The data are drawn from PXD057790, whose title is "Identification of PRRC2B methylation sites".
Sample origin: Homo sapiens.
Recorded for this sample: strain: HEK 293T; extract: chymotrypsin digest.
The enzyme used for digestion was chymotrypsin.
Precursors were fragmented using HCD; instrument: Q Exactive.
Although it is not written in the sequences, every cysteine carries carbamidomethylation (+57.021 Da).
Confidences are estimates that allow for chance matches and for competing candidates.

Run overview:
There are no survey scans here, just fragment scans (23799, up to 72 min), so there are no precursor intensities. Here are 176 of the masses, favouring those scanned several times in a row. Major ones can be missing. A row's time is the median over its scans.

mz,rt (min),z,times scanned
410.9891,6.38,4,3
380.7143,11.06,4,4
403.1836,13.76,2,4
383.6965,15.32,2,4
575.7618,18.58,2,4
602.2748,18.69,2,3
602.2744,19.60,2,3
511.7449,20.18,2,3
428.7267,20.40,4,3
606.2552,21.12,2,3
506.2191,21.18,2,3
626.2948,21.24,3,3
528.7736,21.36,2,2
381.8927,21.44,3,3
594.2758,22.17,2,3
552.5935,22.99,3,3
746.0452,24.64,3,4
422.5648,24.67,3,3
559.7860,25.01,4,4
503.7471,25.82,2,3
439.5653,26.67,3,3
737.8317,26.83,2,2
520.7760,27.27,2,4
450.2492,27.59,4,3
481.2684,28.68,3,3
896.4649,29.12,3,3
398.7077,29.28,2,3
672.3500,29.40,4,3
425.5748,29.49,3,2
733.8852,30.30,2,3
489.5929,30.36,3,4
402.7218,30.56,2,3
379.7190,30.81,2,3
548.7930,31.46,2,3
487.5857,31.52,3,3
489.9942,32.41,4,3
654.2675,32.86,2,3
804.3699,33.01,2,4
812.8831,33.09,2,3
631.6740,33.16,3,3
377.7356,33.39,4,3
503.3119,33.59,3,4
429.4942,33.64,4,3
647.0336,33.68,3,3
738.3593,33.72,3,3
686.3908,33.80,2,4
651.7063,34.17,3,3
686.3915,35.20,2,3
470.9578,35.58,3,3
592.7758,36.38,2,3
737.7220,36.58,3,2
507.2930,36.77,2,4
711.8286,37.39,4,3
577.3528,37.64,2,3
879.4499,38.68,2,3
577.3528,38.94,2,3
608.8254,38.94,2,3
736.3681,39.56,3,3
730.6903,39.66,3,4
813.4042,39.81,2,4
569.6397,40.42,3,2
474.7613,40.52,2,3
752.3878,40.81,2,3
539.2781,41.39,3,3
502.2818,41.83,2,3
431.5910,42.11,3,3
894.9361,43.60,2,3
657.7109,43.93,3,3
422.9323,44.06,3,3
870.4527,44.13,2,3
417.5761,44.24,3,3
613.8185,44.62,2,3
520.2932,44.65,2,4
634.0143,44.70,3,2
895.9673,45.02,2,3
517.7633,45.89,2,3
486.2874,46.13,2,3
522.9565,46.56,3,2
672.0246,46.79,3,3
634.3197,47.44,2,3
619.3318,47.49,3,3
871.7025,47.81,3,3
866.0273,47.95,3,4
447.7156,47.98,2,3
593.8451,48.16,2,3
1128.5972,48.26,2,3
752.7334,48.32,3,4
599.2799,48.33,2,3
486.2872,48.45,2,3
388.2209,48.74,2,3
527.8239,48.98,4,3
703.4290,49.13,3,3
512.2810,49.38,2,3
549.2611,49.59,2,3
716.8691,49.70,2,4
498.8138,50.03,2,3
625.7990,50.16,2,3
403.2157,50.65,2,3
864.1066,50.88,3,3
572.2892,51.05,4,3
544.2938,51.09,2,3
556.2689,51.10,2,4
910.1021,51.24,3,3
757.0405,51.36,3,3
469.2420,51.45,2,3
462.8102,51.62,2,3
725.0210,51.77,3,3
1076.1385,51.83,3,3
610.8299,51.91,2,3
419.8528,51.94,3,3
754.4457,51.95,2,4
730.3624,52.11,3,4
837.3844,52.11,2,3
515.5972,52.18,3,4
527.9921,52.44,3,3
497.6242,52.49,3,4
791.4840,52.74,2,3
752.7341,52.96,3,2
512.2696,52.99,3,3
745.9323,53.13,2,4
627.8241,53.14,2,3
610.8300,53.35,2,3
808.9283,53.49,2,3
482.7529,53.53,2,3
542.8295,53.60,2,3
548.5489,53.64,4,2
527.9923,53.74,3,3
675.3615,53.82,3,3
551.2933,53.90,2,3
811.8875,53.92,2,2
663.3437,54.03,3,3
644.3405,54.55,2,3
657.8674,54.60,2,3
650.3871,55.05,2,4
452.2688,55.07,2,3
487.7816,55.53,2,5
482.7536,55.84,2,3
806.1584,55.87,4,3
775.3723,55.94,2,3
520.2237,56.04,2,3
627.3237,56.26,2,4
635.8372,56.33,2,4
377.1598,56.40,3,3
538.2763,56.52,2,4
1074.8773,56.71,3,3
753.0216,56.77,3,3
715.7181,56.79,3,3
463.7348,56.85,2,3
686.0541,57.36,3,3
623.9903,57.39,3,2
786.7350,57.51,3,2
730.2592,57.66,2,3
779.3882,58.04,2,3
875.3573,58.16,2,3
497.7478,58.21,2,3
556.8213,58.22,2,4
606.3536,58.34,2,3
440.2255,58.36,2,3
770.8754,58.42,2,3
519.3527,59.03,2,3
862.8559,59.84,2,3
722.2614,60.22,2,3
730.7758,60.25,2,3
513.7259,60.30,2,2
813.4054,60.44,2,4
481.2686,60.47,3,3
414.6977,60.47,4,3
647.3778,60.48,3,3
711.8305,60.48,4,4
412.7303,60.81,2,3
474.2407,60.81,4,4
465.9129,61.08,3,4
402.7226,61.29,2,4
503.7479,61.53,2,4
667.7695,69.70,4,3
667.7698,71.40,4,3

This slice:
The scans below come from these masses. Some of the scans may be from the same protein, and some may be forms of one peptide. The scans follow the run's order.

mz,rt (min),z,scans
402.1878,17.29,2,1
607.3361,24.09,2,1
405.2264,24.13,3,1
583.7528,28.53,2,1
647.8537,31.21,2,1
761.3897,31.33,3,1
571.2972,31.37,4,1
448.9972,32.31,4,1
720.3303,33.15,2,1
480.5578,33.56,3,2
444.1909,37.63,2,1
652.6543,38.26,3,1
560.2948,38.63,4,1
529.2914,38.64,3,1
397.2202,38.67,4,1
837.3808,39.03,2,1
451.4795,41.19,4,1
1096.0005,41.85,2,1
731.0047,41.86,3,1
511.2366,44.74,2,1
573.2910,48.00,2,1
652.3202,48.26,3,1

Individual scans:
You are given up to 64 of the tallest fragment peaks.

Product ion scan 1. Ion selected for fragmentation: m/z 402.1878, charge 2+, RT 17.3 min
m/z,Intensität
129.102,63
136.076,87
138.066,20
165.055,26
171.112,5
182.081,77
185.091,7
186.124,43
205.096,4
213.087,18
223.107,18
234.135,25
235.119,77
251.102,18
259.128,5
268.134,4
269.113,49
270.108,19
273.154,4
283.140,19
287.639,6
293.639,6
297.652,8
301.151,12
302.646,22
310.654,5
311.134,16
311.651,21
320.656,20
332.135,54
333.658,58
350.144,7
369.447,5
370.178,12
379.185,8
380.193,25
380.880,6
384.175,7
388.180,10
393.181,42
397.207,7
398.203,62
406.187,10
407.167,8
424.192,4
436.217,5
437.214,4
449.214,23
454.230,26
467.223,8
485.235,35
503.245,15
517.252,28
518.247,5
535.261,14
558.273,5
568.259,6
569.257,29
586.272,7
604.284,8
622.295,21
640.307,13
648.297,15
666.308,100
Fragment assignments:
182.08 y1
269.11 y2
397.21 y3
454.23 y4
569.26 y5
666.31 y6
333.66 y6++
235.12 b2
350.14 b3
407.17 b4
535.26 b5
268.13 b5++
622.30 b6
311.65 b6++
251.10 y2-H2O
436.22 y4-H2O
648.30 y6-H2O
332.14 b3-H2O
517.25 b5-H2O
259.13 b5-H2O++
604.28 b6-H2O
302.65 b6-H2O++
393.18 prec-H2O++
185.09 internal PD-CO
186.12 internal GK
213.09 internal PD
270.11 internal PDG
273.15 internal GKS
301.15 internal DGK
388.18 internal DGKS
398.20 internal PDGK
485.24 internal PDGKS
136.08 Y immonium
Peptide: HPDGKSY, probability 0.99

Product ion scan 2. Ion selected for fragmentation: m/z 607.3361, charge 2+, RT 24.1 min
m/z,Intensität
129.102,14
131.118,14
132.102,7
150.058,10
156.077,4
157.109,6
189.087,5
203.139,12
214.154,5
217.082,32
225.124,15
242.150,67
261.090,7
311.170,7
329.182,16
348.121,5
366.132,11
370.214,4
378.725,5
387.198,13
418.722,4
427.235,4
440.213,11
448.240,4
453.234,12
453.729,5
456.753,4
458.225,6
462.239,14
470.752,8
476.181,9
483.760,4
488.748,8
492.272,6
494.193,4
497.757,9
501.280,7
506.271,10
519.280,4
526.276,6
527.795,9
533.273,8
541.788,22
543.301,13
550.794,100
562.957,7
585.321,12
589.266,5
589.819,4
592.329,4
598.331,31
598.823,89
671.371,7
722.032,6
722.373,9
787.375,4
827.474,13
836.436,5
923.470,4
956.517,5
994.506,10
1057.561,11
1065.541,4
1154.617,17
Fragment assignments:
132.10 y1
203.14 y2
671.37 y7
827.47 y8
956.52 y9
1057.56 y10
387.20 b3
543.30 b4
370.21 b6++
427.24 b7++
470.75 b8++
506.27 b9++
541.79 b10++
458.23 y5-NH3
526.28 b4-NH3
836.44 b7-NH3
418.72 b7-NH3++
923.47 b8-NH3
462.24 b8-NH3++
994.51 b9-NH3
497.76 b9-NH3++
1065.54 b10-NH3
533.27 b10-NH3++
598.33 prec-H2O++
598.82 prec-NH3++
311.17 internal PVN
Peptide: RTERPVNSAAL, probability 0.99

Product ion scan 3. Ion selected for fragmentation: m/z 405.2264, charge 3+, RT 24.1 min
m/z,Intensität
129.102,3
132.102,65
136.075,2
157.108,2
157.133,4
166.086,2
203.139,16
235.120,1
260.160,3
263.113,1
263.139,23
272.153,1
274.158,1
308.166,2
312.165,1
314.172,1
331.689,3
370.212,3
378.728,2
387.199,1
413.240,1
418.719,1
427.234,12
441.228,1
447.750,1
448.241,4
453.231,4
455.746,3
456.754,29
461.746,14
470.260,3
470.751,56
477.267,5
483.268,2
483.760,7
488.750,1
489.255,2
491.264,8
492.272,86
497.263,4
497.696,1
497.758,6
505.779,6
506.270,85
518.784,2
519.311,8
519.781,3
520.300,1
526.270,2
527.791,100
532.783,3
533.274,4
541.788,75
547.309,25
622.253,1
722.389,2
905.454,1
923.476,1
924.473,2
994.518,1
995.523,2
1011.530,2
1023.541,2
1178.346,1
Same neutral mass as scan 2, at another charge and at about the same time. The peaks in common include scan 2's b3, b6++, b7++, b8++, b9++, b10++, y1 and y2.
Fragment assignments:
132.10 y1
203.14 y2
387.20 b3
272.15 b4++
370.21 b6++
427.23 b7++
470.75 b8++
1011.53 b9
506.27 b9++
541.79 b10++
526.27 b4-NH3
312.17 b5-NH3++
722.39 b6-NH3
418.72 b7-NH3++
923.48 b8-NH3
461.75 b8-H2O++
497.26 b9-H2O++
497.76 b9-NH3++
532.78 b10-H2O++
533.27 b10-NH3++
Peptide: RTERPVNSAAL, probability 0.99

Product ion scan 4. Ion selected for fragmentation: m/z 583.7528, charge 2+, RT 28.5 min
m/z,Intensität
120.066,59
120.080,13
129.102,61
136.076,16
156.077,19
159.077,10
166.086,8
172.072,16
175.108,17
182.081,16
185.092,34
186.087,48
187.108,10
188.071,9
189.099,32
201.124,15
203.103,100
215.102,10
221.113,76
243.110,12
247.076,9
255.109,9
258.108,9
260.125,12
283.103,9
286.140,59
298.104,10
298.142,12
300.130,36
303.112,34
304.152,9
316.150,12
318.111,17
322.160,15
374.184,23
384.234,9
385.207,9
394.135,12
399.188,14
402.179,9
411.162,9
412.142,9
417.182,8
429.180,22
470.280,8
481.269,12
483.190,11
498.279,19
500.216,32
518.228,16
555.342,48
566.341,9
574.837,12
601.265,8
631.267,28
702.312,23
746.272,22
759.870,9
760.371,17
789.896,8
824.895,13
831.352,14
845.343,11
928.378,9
Fragment assignments:
120.07 y1
221.11 y2
322.16 y3
172.07 b3
300.13 b4
429.18 b5
500.22 b6
746.27 b8
845.34 b9
203.10 y2-H2O
304.15 y3-H2O
283.10 b4-NH3
411.16 b5-H2O
412.14 b5-NH3
483.19 b6-NH3
928.38 b10-H2O
243.11 internal GGQ
298.14 internal DVT-H2O
316.15 internal DVT
318.11 internal AMD
417.18 internal AMDV
Peptide: GGGQEAMDVTTT, probability 0.99

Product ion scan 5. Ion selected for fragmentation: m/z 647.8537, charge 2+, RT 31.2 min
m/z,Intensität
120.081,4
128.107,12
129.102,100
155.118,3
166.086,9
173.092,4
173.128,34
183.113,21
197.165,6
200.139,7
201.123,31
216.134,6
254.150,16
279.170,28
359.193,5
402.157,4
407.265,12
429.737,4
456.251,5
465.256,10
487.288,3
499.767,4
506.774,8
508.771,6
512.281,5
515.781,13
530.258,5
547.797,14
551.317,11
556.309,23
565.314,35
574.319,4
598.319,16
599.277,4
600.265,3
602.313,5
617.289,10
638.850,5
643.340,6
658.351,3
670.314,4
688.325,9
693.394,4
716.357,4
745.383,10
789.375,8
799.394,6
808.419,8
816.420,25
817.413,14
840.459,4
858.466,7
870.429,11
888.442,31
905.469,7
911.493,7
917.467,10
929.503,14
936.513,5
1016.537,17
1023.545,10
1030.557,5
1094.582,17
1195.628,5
Fragment assignments:
166.09 y1
279.17 y2
407.27 y3
693.39 y6
808.42 y7
936.51 y8
1023.55 y9
512.28 y9++
1094.58 y10
547.80 y10++
1195.63 y11
598.32 y11++
201.12 b2
359.19 b4
487.29 b5
602.31 b6
716.36 b7
888.44 b9
1016.54 b10
508.77 b10++
565.31 b11++
183.11 b2-H2O
254.15 b3-H2O
799.39 b8-H2O
870.43 b9-H2O
499.77 b10-H2O++
556.31 b11-H2O++
173.13 a2
574.32 a6
638.85 prec-H2O++
173.09 internal TA
200.14 internal AK
216.13 internal SK
120.08 F immonium
Peptide: VTASKDNTAKLF, probability 0.99

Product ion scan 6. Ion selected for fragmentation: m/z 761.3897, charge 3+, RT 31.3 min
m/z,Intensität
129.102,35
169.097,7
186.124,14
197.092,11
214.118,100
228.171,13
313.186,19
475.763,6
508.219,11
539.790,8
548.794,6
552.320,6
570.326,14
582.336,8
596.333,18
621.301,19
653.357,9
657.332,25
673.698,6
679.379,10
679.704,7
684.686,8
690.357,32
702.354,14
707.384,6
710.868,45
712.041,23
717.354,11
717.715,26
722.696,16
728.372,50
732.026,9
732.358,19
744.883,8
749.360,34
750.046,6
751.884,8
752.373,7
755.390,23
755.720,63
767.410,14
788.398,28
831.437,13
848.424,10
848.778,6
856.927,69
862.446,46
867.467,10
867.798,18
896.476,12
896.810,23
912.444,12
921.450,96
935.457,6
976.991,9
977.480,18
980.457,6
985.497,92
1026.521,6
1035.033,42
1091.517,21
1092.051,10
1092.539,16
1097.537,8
Fragment assignments:
508.22 y4
621.30 y5
749.36 y6
862.45 y7
977.48 y8
1091.52 y9
744.88 y12++
788.40 y13++
856.93 y14++
921.45 y15++
985.50 y16++
657.33 y16+++
1035.03 y17++
1092.05 y18++
728.37 y18+++
214.12 b2
313.19 b3
570.33 b5
707.38 b6
475.76 b8++
539.79 b9++
596.33 b10++
653.36 b11++
710.87 b12++
767.41 b13++
831.44 b14++
912.44 y15-H2O++
976.99 y16-NH3++
1026.52 y17-NH3++
197.09 b2-NH3
690.36 b6-NH3
702.35 b12-NH3++
186.12 a2
755.39 prec-H2O+++
755.72 prec-NH3+++
228.17 internal VK
Peptide: VNVKEHSRQINDIQLSRDM, probability 0.90

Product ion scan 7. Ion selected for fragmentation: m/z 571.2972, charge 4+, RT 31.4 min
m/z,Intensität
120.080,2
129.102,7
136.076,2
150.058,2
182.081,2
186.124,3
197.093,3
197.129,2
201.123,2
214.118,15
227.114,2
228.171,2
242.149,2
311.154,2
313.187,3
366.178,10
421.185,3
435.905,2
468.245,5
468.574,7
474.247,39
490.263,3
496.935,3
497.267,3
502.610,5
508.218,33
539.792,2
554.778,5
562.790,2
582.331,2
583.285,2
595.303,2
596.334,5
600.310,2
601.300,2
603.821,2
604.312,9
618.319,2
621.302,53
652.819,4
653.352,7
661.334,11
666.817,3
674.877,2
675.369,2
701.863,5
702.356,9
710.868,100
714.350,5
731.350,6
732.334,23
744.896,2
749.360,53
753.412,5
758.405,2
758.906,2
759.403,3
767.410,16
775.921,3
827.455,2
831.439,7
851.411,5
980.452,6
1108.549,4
The same neutral mass as scan 6, in a different charge state and at about the same time. Shared peaks include that scan's b10++, b11++, b12++, b13++, b14++, y4, y5 and y6.
Fragment assignments:
150.06 y1
421.19 y3
508.22 y4
621.30 y5
311.15 y5++
749.36 y6
214.12 b2
313.19 b3
539.79 b9++
596.33 b10++
653.35 b11++
435.91 b11+++
710.87 b12++
474.25 b12+++
767.41 b13++
831.44 b14++
731.35 y6-H2O
732.33 y6-NH3
366.18 y6-H2O++
197.09 b2-NH3
701.86 b12-H2O++
702.36 b12-NH3++
758.41 b13-H2O++
186.12 a2
201.12 internal LS
228.17 internal VK
242.15 internal QI
758.91 b13-H2O++ M+1
759.40 b13-H2O++ M+2
Peptide: VNVKEHSRQINDIQLSRDM, probability 0.99

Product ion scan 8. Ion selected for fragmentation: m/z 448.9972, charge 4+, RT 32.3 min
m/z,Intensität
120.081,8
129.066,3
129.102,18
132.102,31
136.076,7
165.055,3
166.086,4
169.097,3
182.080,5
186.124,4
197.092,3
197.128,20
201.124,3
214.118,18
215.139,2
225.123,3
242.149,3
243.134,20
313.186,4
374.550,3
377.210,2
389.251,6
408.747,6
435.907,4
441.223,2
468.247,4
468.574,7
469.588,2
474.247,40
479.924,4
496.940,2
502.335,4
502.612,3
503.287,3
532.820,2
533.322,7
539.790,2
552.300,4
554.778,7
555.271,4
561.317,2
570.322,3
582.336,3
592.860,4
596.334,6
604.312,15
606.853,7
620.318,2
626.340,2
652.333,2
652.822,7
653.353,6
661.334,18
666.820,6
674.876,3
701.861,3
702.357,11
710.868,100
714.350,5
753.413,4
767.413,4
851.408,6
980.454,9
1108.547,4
Relative to scan 6, the neutral mass is about 489.19 Da lighter. Shared peaks include scan 6's b2, b3, b5, b9++, b10++, b11++, b12++ and b13++.
Fragment assignments:
132.10 y1
214.12 b2
313.19 b3
570.32 b5
539.79 b9++
596.33 b10++
653.35 b11++
435.91 b11+++
710.87 b12++
474.25 b12+++
767.41 b13++
242.15 y2-H2O
243.13 y2-NH3
197.09 b2-NH3
701.86 b12-H2O++
702.36 b12-NH3++
186.12 a2
Peptide: VNVKEHSRQINDIQL, probability 0.99

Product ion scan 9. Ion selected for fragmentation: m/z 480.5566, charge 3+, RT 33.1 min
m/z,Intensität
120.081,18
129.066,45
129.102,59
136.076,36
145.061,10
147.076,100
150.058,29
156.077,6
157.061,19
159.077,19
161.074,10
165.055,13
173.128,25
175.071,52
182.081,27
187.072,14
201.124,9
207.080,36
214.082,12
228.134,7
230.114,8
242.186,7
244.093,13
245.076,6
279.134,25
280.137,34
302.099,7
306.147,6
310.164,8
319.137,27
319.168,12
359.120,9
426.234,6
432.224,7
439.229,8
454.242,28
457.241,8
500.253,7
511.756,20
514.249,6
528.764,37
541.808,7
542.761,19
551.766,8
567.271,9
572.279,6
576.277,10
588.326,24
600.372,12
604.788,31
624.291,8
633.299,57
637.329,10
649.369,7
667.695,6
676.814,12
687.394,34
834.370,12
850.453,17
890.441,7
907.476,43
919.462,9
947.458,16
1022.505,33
Fragment assignments:
182.08 y1
319.14 y2
432.22 y3
588.33 y4
687.39 y5
850.45 y6
907.48 y7
454.24 y7++
1022.51 y8
511.76 y8++
576.28 y9++
604.79 y10++
633.30 y11++
676.81 y12++
175.07 b2
567.27 y9-H2O++
624.29 y11-H2O++
157.06 b2-H2O
214.08 b3-H2O
147.08 a2
145.06 internal SG
159.08 internal GE-CO
187.07 internal GE
244.09 internal GGE
245.08 internal ED
302.10 internal GED
359.12 internal GGED
136.08 Y immonium
Peptide: SSGGEDGYVRIHY, probability 0.99

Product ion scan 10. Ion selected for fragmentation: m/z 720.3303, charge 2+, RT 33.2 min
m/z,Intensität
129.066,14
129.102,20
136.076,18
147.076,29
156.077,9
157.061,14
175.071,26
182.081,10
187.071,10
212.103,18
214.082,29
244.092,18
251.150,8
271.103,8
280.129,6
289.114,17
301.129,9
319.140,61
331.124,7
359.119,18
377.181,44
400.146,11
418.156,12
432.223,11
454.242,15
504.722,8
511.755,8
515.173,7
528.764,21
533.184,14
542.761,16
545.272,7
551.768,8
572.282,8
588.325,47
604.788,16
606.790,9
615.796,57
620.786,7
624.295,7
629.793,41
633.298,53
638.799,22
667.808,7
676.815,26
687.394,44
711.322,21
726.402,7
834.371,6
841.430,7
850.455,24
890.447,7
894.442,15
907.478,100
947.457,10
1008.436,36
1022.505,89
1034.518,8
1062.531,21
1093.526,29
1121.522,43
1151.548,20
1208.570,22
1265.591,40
Same neutral mass as scan 9, at another charge and at about the same time. Recurring here: scan 9's y6, y7, y7++, y8, y8++, y10++, y11++ and y12++.
Fragment assignments:
182.08 y1
319.14 y2
432.22 y3
588.33 y4
687.39 y5
850.46 y6
907.48 y7
454.24 y7++
1022.51 y8
511.76 y8++
1151.55 y9
1208.57 y10
604.79 y10++
1265.59 y11
633.30 y11++
676.82 y12++
175.07 b2
289.11 b4
418.16 b5
533.18 b6
1008.44 b10
504.72 b10++
1121.52 b11
629.79 b12++
301.13 y2-H2O
890.45 y7-NH3
624.30 y11-H2O++
667.81 y12-H2O++
157.06 b2-H2O
214.08 b3-H2O
271.10 b4-H2O
400.15 b5-H2O
515.17 b6-H2O
620.79 b12-H2O++
147.08 a2
1093.53 a11
711.32 prec-H2O++
187.07 internal GE
244.09 internal GGE
251.15 internal IH
331.12 internal SGGE
359.12 internal GGED
136.08 Y immonium
Peptide: SSGGEDGYVRIHY, probability 0.99

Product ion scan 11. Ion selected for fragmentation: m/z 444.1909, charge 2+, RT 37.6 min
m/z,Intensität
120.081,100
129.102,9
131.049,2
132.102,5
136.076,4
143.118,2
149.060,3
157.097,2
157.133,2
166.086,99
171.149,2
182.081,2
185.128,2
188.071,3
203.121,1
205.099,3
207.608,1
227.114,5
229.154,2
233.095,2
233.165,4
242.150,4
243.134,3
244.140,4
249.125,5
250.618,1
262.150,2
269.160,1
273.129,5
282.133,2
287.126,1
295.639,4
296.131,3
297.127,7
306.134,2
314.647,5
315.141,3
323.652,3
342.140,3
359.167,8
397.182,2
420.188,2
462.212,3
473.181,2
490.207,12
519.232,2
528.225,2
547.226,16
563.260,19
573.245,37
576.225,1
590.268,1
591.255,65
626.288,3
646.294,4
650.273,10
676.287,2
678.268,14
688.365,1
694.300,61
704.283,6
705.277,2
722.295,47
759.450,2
Fragment assignments:
166.09 y1
297.13 y2
244.14 b2
359.17 b3
490.21 b4
591.26 b5
296.13 b5++
722.30 b6
227.11 b2-NH3
342.14 b3-NH3
473.18 b4-NH3
573.25 b5-H2O
287.13 b5-H2O++
704.28 b6-H2O
462.21 a4
563.26 a5
694.30 a6
205.10 internal MT-CO
233.10 internal MT
120.08 F immonium
Peptide: SRDMTMF, probability 0.90

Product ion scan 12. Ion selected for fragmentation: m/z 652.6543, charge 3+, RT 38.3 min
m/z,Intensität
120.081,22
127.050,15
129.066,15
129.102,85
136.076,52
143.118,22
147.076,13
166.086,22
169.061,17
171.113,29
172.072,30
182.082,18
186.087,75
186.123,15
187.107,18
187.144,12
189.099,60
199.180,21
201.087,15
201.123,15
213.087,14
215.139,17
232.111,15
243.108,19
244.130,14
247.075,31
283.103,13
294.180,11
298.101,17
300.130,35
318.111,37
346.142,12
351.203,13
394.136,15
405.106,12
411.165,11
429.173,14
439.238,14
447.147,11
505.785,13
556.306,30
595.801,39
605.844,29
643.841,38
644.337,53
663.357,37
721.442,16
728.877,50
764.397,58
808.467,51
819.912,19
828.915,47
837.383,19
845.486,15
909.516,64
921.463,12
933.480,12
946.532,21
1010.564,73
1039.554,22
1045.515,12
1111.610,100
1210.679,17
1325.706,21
Relative to scan 4, this peptide measures about 789.45 Da heavier. Recurring here: that scan's b3, b4 and b5. Shifted by that mass: that scan's y1 to 909.52 (y8 here), y2 to 1010.56 (y9 here), y3 to 1111.61 (y10 here).
Fragment assignments:
166.09 y1
294.18 y2
351.20 y3
721.44 y6
808.47 y7
909.52 y8
1010.56 y9
505.79 y9++
1111.61 y10
556.31 y10++
1210.68 y11
605.84 y11++
1325.71 y12
663.36 y12++
728.88 y13++
764.40 y14++
828.92 y15++
921.46 y17++
172.07 b3
300.13 b4
429.17 b5
819.91 y15-H2O++
283.10 b4-NH3
411.17 b5-H2O
143.12 internal IG-CO
171.11 internal IG
186.09 internal GQ
186.12 internal GK
201.09 internal EA
201.12 internal VT
243.11 internal GGQ
247.08 internal MD
318.11 internal AMD
346.14 internal MDV
120.08 F immonium
Peptide: GGGQEAMDVTTTSTRIGKF, probability 0.99

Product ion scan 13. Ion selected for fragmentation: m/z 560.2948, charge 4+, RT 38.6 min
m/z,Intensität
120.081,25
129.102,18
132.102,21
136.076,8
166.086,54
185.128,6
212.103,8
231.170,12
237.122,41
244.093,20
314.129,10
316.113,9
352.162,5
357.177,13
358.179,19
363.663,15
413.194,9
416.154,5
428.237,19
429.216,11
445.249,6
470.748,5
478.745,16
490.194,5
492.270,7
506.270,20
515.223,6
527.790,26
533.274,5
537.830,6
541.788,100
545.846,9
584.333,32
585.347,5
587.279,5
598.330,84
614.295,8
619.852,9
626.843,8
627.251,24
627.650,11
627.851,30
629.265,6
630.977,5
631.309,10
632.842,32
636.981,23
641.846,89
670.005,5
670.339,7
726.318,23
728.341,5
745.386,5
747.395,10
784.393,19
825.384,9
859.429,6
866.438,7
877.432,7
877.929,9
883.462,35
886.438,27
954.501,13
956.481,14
Against scan 2, this peptide measures about 1024.49 Da heavier. Recurring here: that scan's b8++, b9++, b10++ and y1.
Fragment assignments:
132.10 y1
231.17 y2
745.39 y6
859.43 y7
956.48 y8
478.75 y8++
470.75 b8++
506.27 b9++
541.79 b10++
598.33 b11++
641.85 b12++
428.24 b12+++
747.40 b14++
886.44 b16++
636.98 b17+++
670.01 b18+++
533.27 b10-NH3++
632.84 b12-H2O++
877.43 b16-H2O++
877.93 b16-NH3++
185.13 internal AL
212.10 internal PN
352.16 internal DHV
416.15 internal YDH
490.19 internal PNYD
515.22 internal YDHV
627.25 internal PNYDH
726.32 internal PNYDHV
136.08 Y immonium
670.34 b18+++ M+1
Peptide: RTERPVNSAALSPNYDHVVL, probability 0.99

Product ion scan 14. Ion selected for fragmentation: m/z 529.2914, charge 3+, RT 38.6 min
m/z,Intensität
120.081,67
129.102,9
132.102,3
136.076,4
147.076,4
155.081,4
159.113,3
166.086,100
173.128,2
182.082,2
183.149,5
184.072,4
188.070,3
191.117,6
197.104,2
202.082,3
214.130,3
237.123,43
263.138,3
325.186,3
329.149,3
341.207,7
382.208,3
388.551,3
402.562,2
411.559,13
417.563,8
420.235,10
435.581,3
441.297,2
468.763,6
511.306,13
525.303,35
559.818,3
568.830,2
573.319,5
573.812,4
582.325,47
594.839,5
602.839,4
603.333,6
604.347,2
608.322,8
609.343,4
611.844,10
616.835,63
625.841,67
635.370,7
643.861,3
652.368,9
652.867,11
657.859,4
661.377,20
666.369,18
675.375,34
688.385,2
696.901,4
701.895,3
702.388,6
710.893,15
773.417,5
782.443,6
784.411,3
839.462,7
Fragment assignments:
166.09 y1
237.12 y2
214.13 b2
441.30 b4
635.37 b6
782.44 b7
839.46 b8
420.24 b8++
468.76 b9++
525.30 b10++
582.33 b11++
625.84 b12++
675.38 b13++
710.89 b14++
197.10 b2-NH3
573.32 b11-H2O++
573.81 b11-NH3++
616.84 b12-H2O++
666.37 b13-H2O++
701.90 b14-H2O++
155.08 internal GP
184.07 internal NS-H2O
202.08 internal NS
325.19 internal PIN
382.21 internal GPIN
120.08 F immonium
Peptide: GRVKGHFGPINSVAF, probability 0.99

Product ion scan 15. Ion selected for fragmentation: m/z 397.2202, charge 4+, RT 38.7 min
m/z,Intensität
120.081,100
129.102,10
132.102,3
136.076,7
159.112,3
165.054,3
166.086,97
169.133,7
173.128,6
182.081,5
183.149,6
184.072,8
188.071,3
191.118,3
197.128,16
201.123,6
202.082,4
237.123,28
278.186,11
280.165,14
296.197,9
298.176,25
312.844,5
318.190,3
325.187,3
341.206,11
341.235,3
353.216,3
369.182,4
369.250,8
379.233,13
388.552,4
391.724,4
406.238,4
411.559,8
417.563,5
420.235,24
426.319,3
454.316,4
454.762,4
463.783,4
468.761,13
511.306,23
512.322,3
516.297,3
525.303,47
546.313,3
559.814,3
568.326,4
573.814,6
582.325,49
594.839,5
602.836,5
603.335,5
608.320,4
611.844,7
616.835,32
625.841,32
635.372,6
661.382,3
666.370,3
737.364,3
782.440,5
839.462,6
The same neutral mass as scan 14, in a different charge state and at about the same time. The peaks in common include scan 14's b8, b8++, b9++, b10++, b11++, b12++, y1 and y2.
Fragment assignments:
166.09 y1
237.12 y2
635.37 b6
318.19 b6++
782.44 b7
391.72 b7++
839.46 b8
420.24 b8++
468.76 b9++
312.84 b9+++
525.30 b10++
582.33 b11++
388.55 b11+++
625.84 b12++
417.56 b12+++
516.30 b10-H2O++
573.81 b11-NH3++
616.84 b12-H2O++
666.37 b13-H2O++
184.07 internal NS-H2O
202.08 internal NS
325.19 internal PIN
120.08 F immonium
Peptide: GRVKGHFGPINSVAF, probability 0.99

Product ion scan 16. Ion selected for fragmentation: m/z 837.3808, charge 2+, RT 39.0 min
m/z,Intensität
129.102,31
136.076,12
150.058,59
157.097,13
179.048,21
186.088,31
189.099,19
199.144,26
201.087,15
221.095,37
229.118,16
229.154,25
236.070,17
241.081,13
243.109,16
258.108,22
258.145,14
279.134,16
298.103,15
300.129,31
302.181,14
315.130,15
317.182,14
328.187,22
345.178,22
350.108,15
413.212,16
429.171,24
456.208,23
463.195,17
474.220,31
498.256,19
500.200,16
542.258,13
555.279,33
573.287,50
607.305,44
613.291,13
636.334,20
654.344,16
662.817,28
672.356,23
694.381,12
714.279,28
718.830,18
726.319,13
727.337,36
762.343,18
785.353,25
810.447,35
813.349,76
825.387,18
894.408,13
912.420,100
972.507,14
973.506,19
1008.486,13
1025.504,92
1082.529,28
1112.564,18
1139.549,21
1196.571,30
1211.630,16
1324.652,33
Fragment assignments:
150.06 y1
221.10 y2
762.34 y8
714.28 b6
813.35 b7
912.42 b8
1025.50 b9
1082.53 b10
1139.55 b11
1196.57 b12
662.82 b13++
727.34 b14++
785.35 y15-NH3++
894.41 b8-H2O
1008.49 b9-NH3
718.83 b14-NH3++
157.10 a2
186.09 internal GQ
199.14 internal VV
201.09 internal EA
243.11 internal GGQ
258.11 internal QE
300.13 internal GGGQ
315.13 internal GQE
726.32 internal PNYDHV
136.08 Y immonium
Peptide: SPNYDHVVLGGGQEAM, probability 0.99

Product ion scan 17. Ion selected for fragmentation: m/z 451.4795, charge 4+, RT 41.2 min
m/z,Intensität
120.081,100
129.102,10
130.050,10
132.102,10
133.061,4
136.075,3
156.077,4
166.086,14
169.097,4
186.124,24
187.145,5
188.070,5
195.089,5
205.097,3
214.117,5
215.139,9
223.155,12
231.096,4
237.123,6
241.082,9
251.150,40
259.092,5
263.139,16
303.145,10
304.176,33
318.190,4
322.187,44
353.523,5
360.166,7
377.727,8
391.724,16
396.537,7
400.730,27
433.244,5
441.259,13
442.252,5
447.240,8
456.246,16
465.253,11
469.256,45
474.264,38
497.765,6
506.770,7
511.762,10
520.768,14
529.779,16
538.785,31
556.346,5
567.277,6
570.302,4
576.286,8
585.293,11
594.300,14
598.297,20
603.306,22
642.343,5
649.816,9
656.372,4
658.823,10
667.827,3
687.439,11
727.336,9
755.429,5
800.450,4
Fragment assignments:
166.09 y1
303.15 y2
360.17 y3
800.45 y7
400.73 y7++
474.26 y8++
538.79 y9++
603.31 y10++
667.83 y11++
251.15 b2
322.19 b3
469.26 b4
598.30 b5
727.34 b6
570.30 y5-NH3
529.78 y9-H2O++
594.30 y10-H2O++
658.82 y11-H2O++
304.18 b3-H2O
649.82 b11-NH3++
223.16 a2
441.26 a4
186.12 internal KG
195.09 internal GH
205.10 internal FG
231.10 internal EE-CO
241.08 internal EE-H2O
259.09 internal EE
120.08 F immonium
Peptide: HLAFEEEFGRVKGHF, probability 0.99

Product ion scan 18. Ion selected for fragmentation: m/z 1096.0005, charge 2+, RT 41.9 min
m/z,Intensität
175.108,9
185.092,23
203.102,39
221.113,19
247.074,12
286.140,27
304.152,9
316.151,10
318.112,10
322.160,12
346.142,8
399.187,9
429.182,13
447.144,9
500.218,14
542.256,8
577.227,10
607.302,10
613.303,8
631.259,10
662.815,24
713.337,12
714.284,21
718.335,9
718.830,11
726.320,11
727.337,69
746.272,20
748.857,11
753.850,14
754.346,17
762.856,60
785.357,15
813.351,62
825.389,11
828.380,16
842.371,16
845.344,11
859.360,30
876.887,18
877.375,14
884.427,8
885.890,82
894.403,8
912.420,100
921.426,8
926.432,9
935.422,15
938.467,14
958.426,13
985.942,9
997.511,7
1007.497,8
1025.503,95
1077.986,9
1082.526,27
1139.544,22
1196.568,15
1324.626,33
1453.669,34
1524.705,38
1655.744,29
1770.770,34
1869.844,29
Against scan 16, this peptide measures about 517.24 Da heavier. The peaks in common include that scan's b7, b8, b9, b10, b11, b12, b13++ and b14++.
Fragment assignments:
221.11 y2
322.16 y3
185.09 b2
577.23 b5
714.28 b6
813.35 b7
912.42 b8
1025.50 b9
1082.53 b10
1139.54 b11
1196.57 b12
1324.63 b13
662.82 b13++
1453.67 b14
727.34 b14++
1524.71 b15
762.86 b15++
1655.74 b16
828.38 b16++
1770.77 b17
885.89 b17++
1869.84 b18
935.42 b18++
985.94 b19++
203.10 y2-H2O
304.15 y3-H2O
894.40 b8-H2O
1007.50 b9-H2O
718.34 b14-H2O++
718.83 b14-NH3++
753.85 b15-H2O++
754.35 b15-NH3++
876.89 b17-H2O++
877.38 b17-NH3++
785.36 a7
884.43 a8
997.51 a9
247.07 internal MD
316.15 internal DVT
318.11 internal AMD
346.14 internal MDV
726.32 internal PNYDHV
Peptide: SPNYDHVVLGGGQEAMDVTTT, probability 0.99

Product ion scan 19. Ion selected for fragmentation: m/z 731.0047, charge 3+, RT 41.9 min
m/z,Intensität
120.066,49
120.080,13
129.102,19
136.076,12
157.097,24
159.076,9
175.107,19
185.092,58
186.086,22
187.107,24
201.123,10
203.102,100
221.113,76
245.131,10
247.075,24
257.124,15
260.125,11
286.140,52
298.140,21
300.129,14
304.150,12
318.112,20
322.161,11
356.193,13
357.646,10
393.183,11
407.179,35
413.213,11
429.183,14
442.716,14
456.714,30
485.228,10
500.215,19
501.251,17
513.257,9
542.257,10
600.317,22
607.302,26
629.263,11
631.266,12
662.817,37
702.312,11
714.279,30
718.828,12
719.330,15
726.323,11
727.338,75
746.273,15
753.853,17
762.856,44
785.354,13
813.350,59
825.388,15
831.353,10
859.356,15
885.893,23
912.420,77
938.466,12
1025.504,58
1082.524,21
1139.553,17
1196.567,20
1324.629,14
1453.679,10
The same neutral mass as scan 18, at another charge and at about the same time. The peaks in common include scan 18's b13, b13++, b14, b14++, b15++, b17++, y2 and y3.
Fragment assignments:
120.07 y1
221.11 y2
322.16 y3
185.09 b2
714.28 b6
357.65 b6++
813.35 b7
407.18 b7++
912.42 b8
456.71 b8++
1025.50 b9
513.26 b9++
1082.52 b10
1139.55 b11
1196.57 b12
1324.63 b13
662.82 b13++
1453.68 b14
727.34 b14++
762.86 b15++
885.89 b17++
203.10 y2-H2O
304.15 y3-H2O
718.83 b14-NH3++
753.85 b15-H2O++
157.10 a2
785.35 a7
186.09 internal GQ
201.12 internal VT
247.08 internal MD
300.13 internal GGGQ
318.11 internal AMD
726.32 internal PNYDHV
136.08 Y immonium
719.33 b14-NH3++ M+1
Peptide: SPNYDHVVLGGGQEAMDVTTT, probability 0.99

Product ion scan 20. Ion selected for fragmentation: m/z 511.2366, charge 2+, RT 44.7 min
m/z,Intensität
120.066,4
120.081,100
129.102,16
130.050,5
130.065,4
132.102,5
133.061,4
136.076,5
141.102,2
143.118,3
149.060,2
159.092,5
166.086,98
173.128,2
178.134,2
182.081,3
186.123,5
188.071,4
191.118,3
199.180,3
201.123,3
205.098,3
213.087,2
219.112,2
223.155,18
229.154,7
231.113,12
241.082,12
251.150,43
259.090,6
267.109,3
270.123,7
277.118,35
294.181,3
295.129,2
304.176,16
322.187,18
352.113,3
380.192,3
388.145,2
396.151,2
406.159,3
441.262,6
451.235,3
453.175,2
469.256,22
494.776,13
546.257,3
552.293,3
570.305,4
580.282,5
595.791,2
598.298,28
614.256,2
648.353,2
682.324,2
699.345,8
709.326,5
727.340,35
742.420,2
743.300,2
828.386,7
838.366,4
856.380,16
Compared with scan 17, this peptide measures about 781.43 Da lighter. Recurring here: scan 17's b2, b3, b4, b5, b6 and y1.
Fragment assignments:
166.09 y1
295.13 y2
251.15 b2
322.19 b3
469.26 b4
598.30 b5
727.34 b6
856.38 b7
277.12 y2-H2O
406.16 y3-H2O
304.18 b3-H2O
580.28 b5-H2O
709.33 b6-H2O
838.37 b7-H2O
223.16 a2
441.26 a4
570.31 a5
699.35 a6
828.39 a7
191.12 internal AF-CO
219.11 internal AF
241.08 internal EE-H2O
259.09 internal EE
120.08 F immonium
Peptide: HLAFEEEF, probability 0.98

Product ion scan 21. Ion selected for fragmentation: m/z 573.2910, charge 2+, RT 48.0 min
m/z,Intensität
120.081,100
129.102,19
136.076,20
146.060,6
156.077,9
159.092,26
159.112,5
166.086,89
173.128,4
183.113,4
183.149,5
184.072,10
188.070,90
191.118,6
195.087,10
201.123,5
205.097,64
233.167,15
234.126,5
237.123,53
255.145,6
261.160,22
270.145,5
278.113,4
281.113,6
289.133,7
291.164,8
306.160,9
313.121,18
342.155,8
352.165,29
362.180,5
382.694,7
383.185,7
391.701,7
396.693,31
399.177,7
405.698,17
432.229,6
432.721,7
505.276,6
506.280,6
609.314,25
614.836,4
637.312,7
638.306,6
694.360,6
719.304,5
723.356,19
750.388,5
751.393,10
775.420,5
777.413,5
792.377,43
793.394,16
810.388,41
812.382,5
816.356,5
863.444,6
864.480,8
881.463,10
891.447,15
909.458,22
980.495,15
Compared with scan 15, the neutral mass is about 440.28 Da lighter. Recurring here: scan 15's y1 and y2. Shifted by that mass, divided by the ion's charge: that scan's b6 to 195.09 (b2 here), b7 to 342.16 (b3 here), b8 to 399.18 (b4 here), b11++ to 362.18 (b7++ here), b12++ to 405.70 (b8++ here).
Fragment assignments:
166.09 y1
237.12 y2
195.09 b2
342.16 b3
399.18 b4
609.31 b6
723.36 b7
362.18 b7++
810.39 b8
405.70 b8++
909.46 b9
980.50 b10
792.38 b8-H2O
396.69 b8-H2O++
891.45 b9-H2O
881.46 a9
205.10 internal FG
120.08 F immonium
Peptide: GHFGPINSVAF, probability 0.99

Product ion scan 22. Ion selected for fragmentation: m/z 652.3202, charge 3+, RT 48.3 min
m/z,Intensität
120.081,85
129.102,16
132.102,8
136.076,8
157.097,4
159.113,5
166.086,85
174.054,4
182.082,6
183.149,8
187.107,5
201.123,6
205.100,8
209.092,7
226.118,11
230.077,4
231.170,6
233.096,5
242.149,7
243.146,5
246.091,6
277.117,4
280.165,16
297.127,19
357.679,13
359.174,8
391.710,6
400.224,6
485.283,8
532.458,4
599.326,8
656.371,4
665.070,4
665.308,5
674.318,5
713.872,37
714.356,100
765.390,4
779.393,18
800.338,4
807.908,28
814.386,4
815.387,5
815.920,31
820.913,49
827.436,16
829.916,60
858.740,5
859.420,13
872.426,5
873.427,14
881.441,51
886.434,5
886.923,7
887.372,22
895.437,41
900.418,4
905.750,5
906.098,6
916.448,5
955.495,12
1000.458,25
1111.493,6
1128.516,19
Compared with scan 11, this peptide measures about 1067.57 Da heavier. Shared peaks include scan 11's y1 and y2. Moved by the same mass, divided by the ion's charge: that scan's b5++ to 829.92 (b14++ here).
Fragment assignments:
166.09 y1
297.13 y2
800.34 y6
887.37 y7
1000.46 y8
1128.52 y9
485.28 b4
243.15 b4++
599.33 b5
714.36 b6
357.68 b6++
827.44 b7
955.50 b8
713.87 b12++
779.39 b13++
829.92 b14++
895.44 b15++
1111.49 y9-NH3
820.91 b14-H2O++
886.43 b15-H2O++
886.92 b15-NH3++
201.12 internal LS
205.10 internal MT-CO
230.08 internal ND
233.10 internal MT
242.15 internal QI
120.08 F immonium
Peptide: SRQINDIQLSRDMTMF, probability 0.99

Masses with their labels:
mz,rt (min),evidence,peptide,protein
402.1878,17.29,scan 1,HPDGKSY,EIF3I
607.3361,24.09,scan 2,RTERPVNSAAL,EIF3I
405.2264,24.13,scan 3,RTERPVNSAAL,EIF3I
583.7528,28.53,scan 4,GGGQEAMDVTTT,EIF3I
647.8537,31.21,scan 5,VTASKDNTAKLF,EIF3I
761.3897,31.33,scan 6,VNVKEHSRQINDIQLSRDM,EIF3I
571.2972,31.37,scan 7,VNVKEHSRQINDIQLSRDM,EIF3I
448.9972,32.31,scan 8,VNVKEHSRQINDIQL,EIF3I
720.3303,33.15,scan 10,SSGGEDGYVRIHY,EIF3I
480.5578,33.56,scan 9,SSGGEDGYVRIHY,EIF3I
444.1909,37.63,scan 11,SRDMTMF,EIF3I
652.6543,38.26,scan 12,GGGQEAMDVTTTSTRIGKF,EIF3I
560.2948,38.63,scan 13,RTERPVNSAALSPNYDHVVL,EIF3I
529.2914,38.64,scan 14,GRVKGHFGPINSVAF,EIF3I
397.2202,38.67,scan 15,GRVKGHFGPINSVAF,EIF3I
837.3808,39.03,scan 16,SPNYDHVVLGGGQEAM,EIF3I
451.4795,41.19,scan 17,HLAFEEEFGRVKGHF,EIF3I
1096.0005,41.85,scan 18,SPNYDHVVLGGGQEAMDVTTT,EIF3I
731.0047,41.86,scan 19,SPNYDHVVLGGGQEAMDVTTT,EIF3I
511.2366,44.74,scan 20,HLAFEEEF,EIF3I
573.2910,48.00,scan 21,GHFGPINSVAF,EIF3I
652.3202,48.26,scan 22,SRQINDIQLSRDMTMF,EIF3I

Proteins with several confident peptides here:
- Scans 1, 2, 3, 4, 5, 6, 7, 8, 9, 10, 11, 12, 13, 14, 15, 16, 17, 18, 19, 20, 21 and 22: 17 peptides of Eukaryotic translation initiation factor 3 subunit I (EIF3I, Q13347). These scans cover residues 182-215, 227-265 and 271-313 of its 325 residues.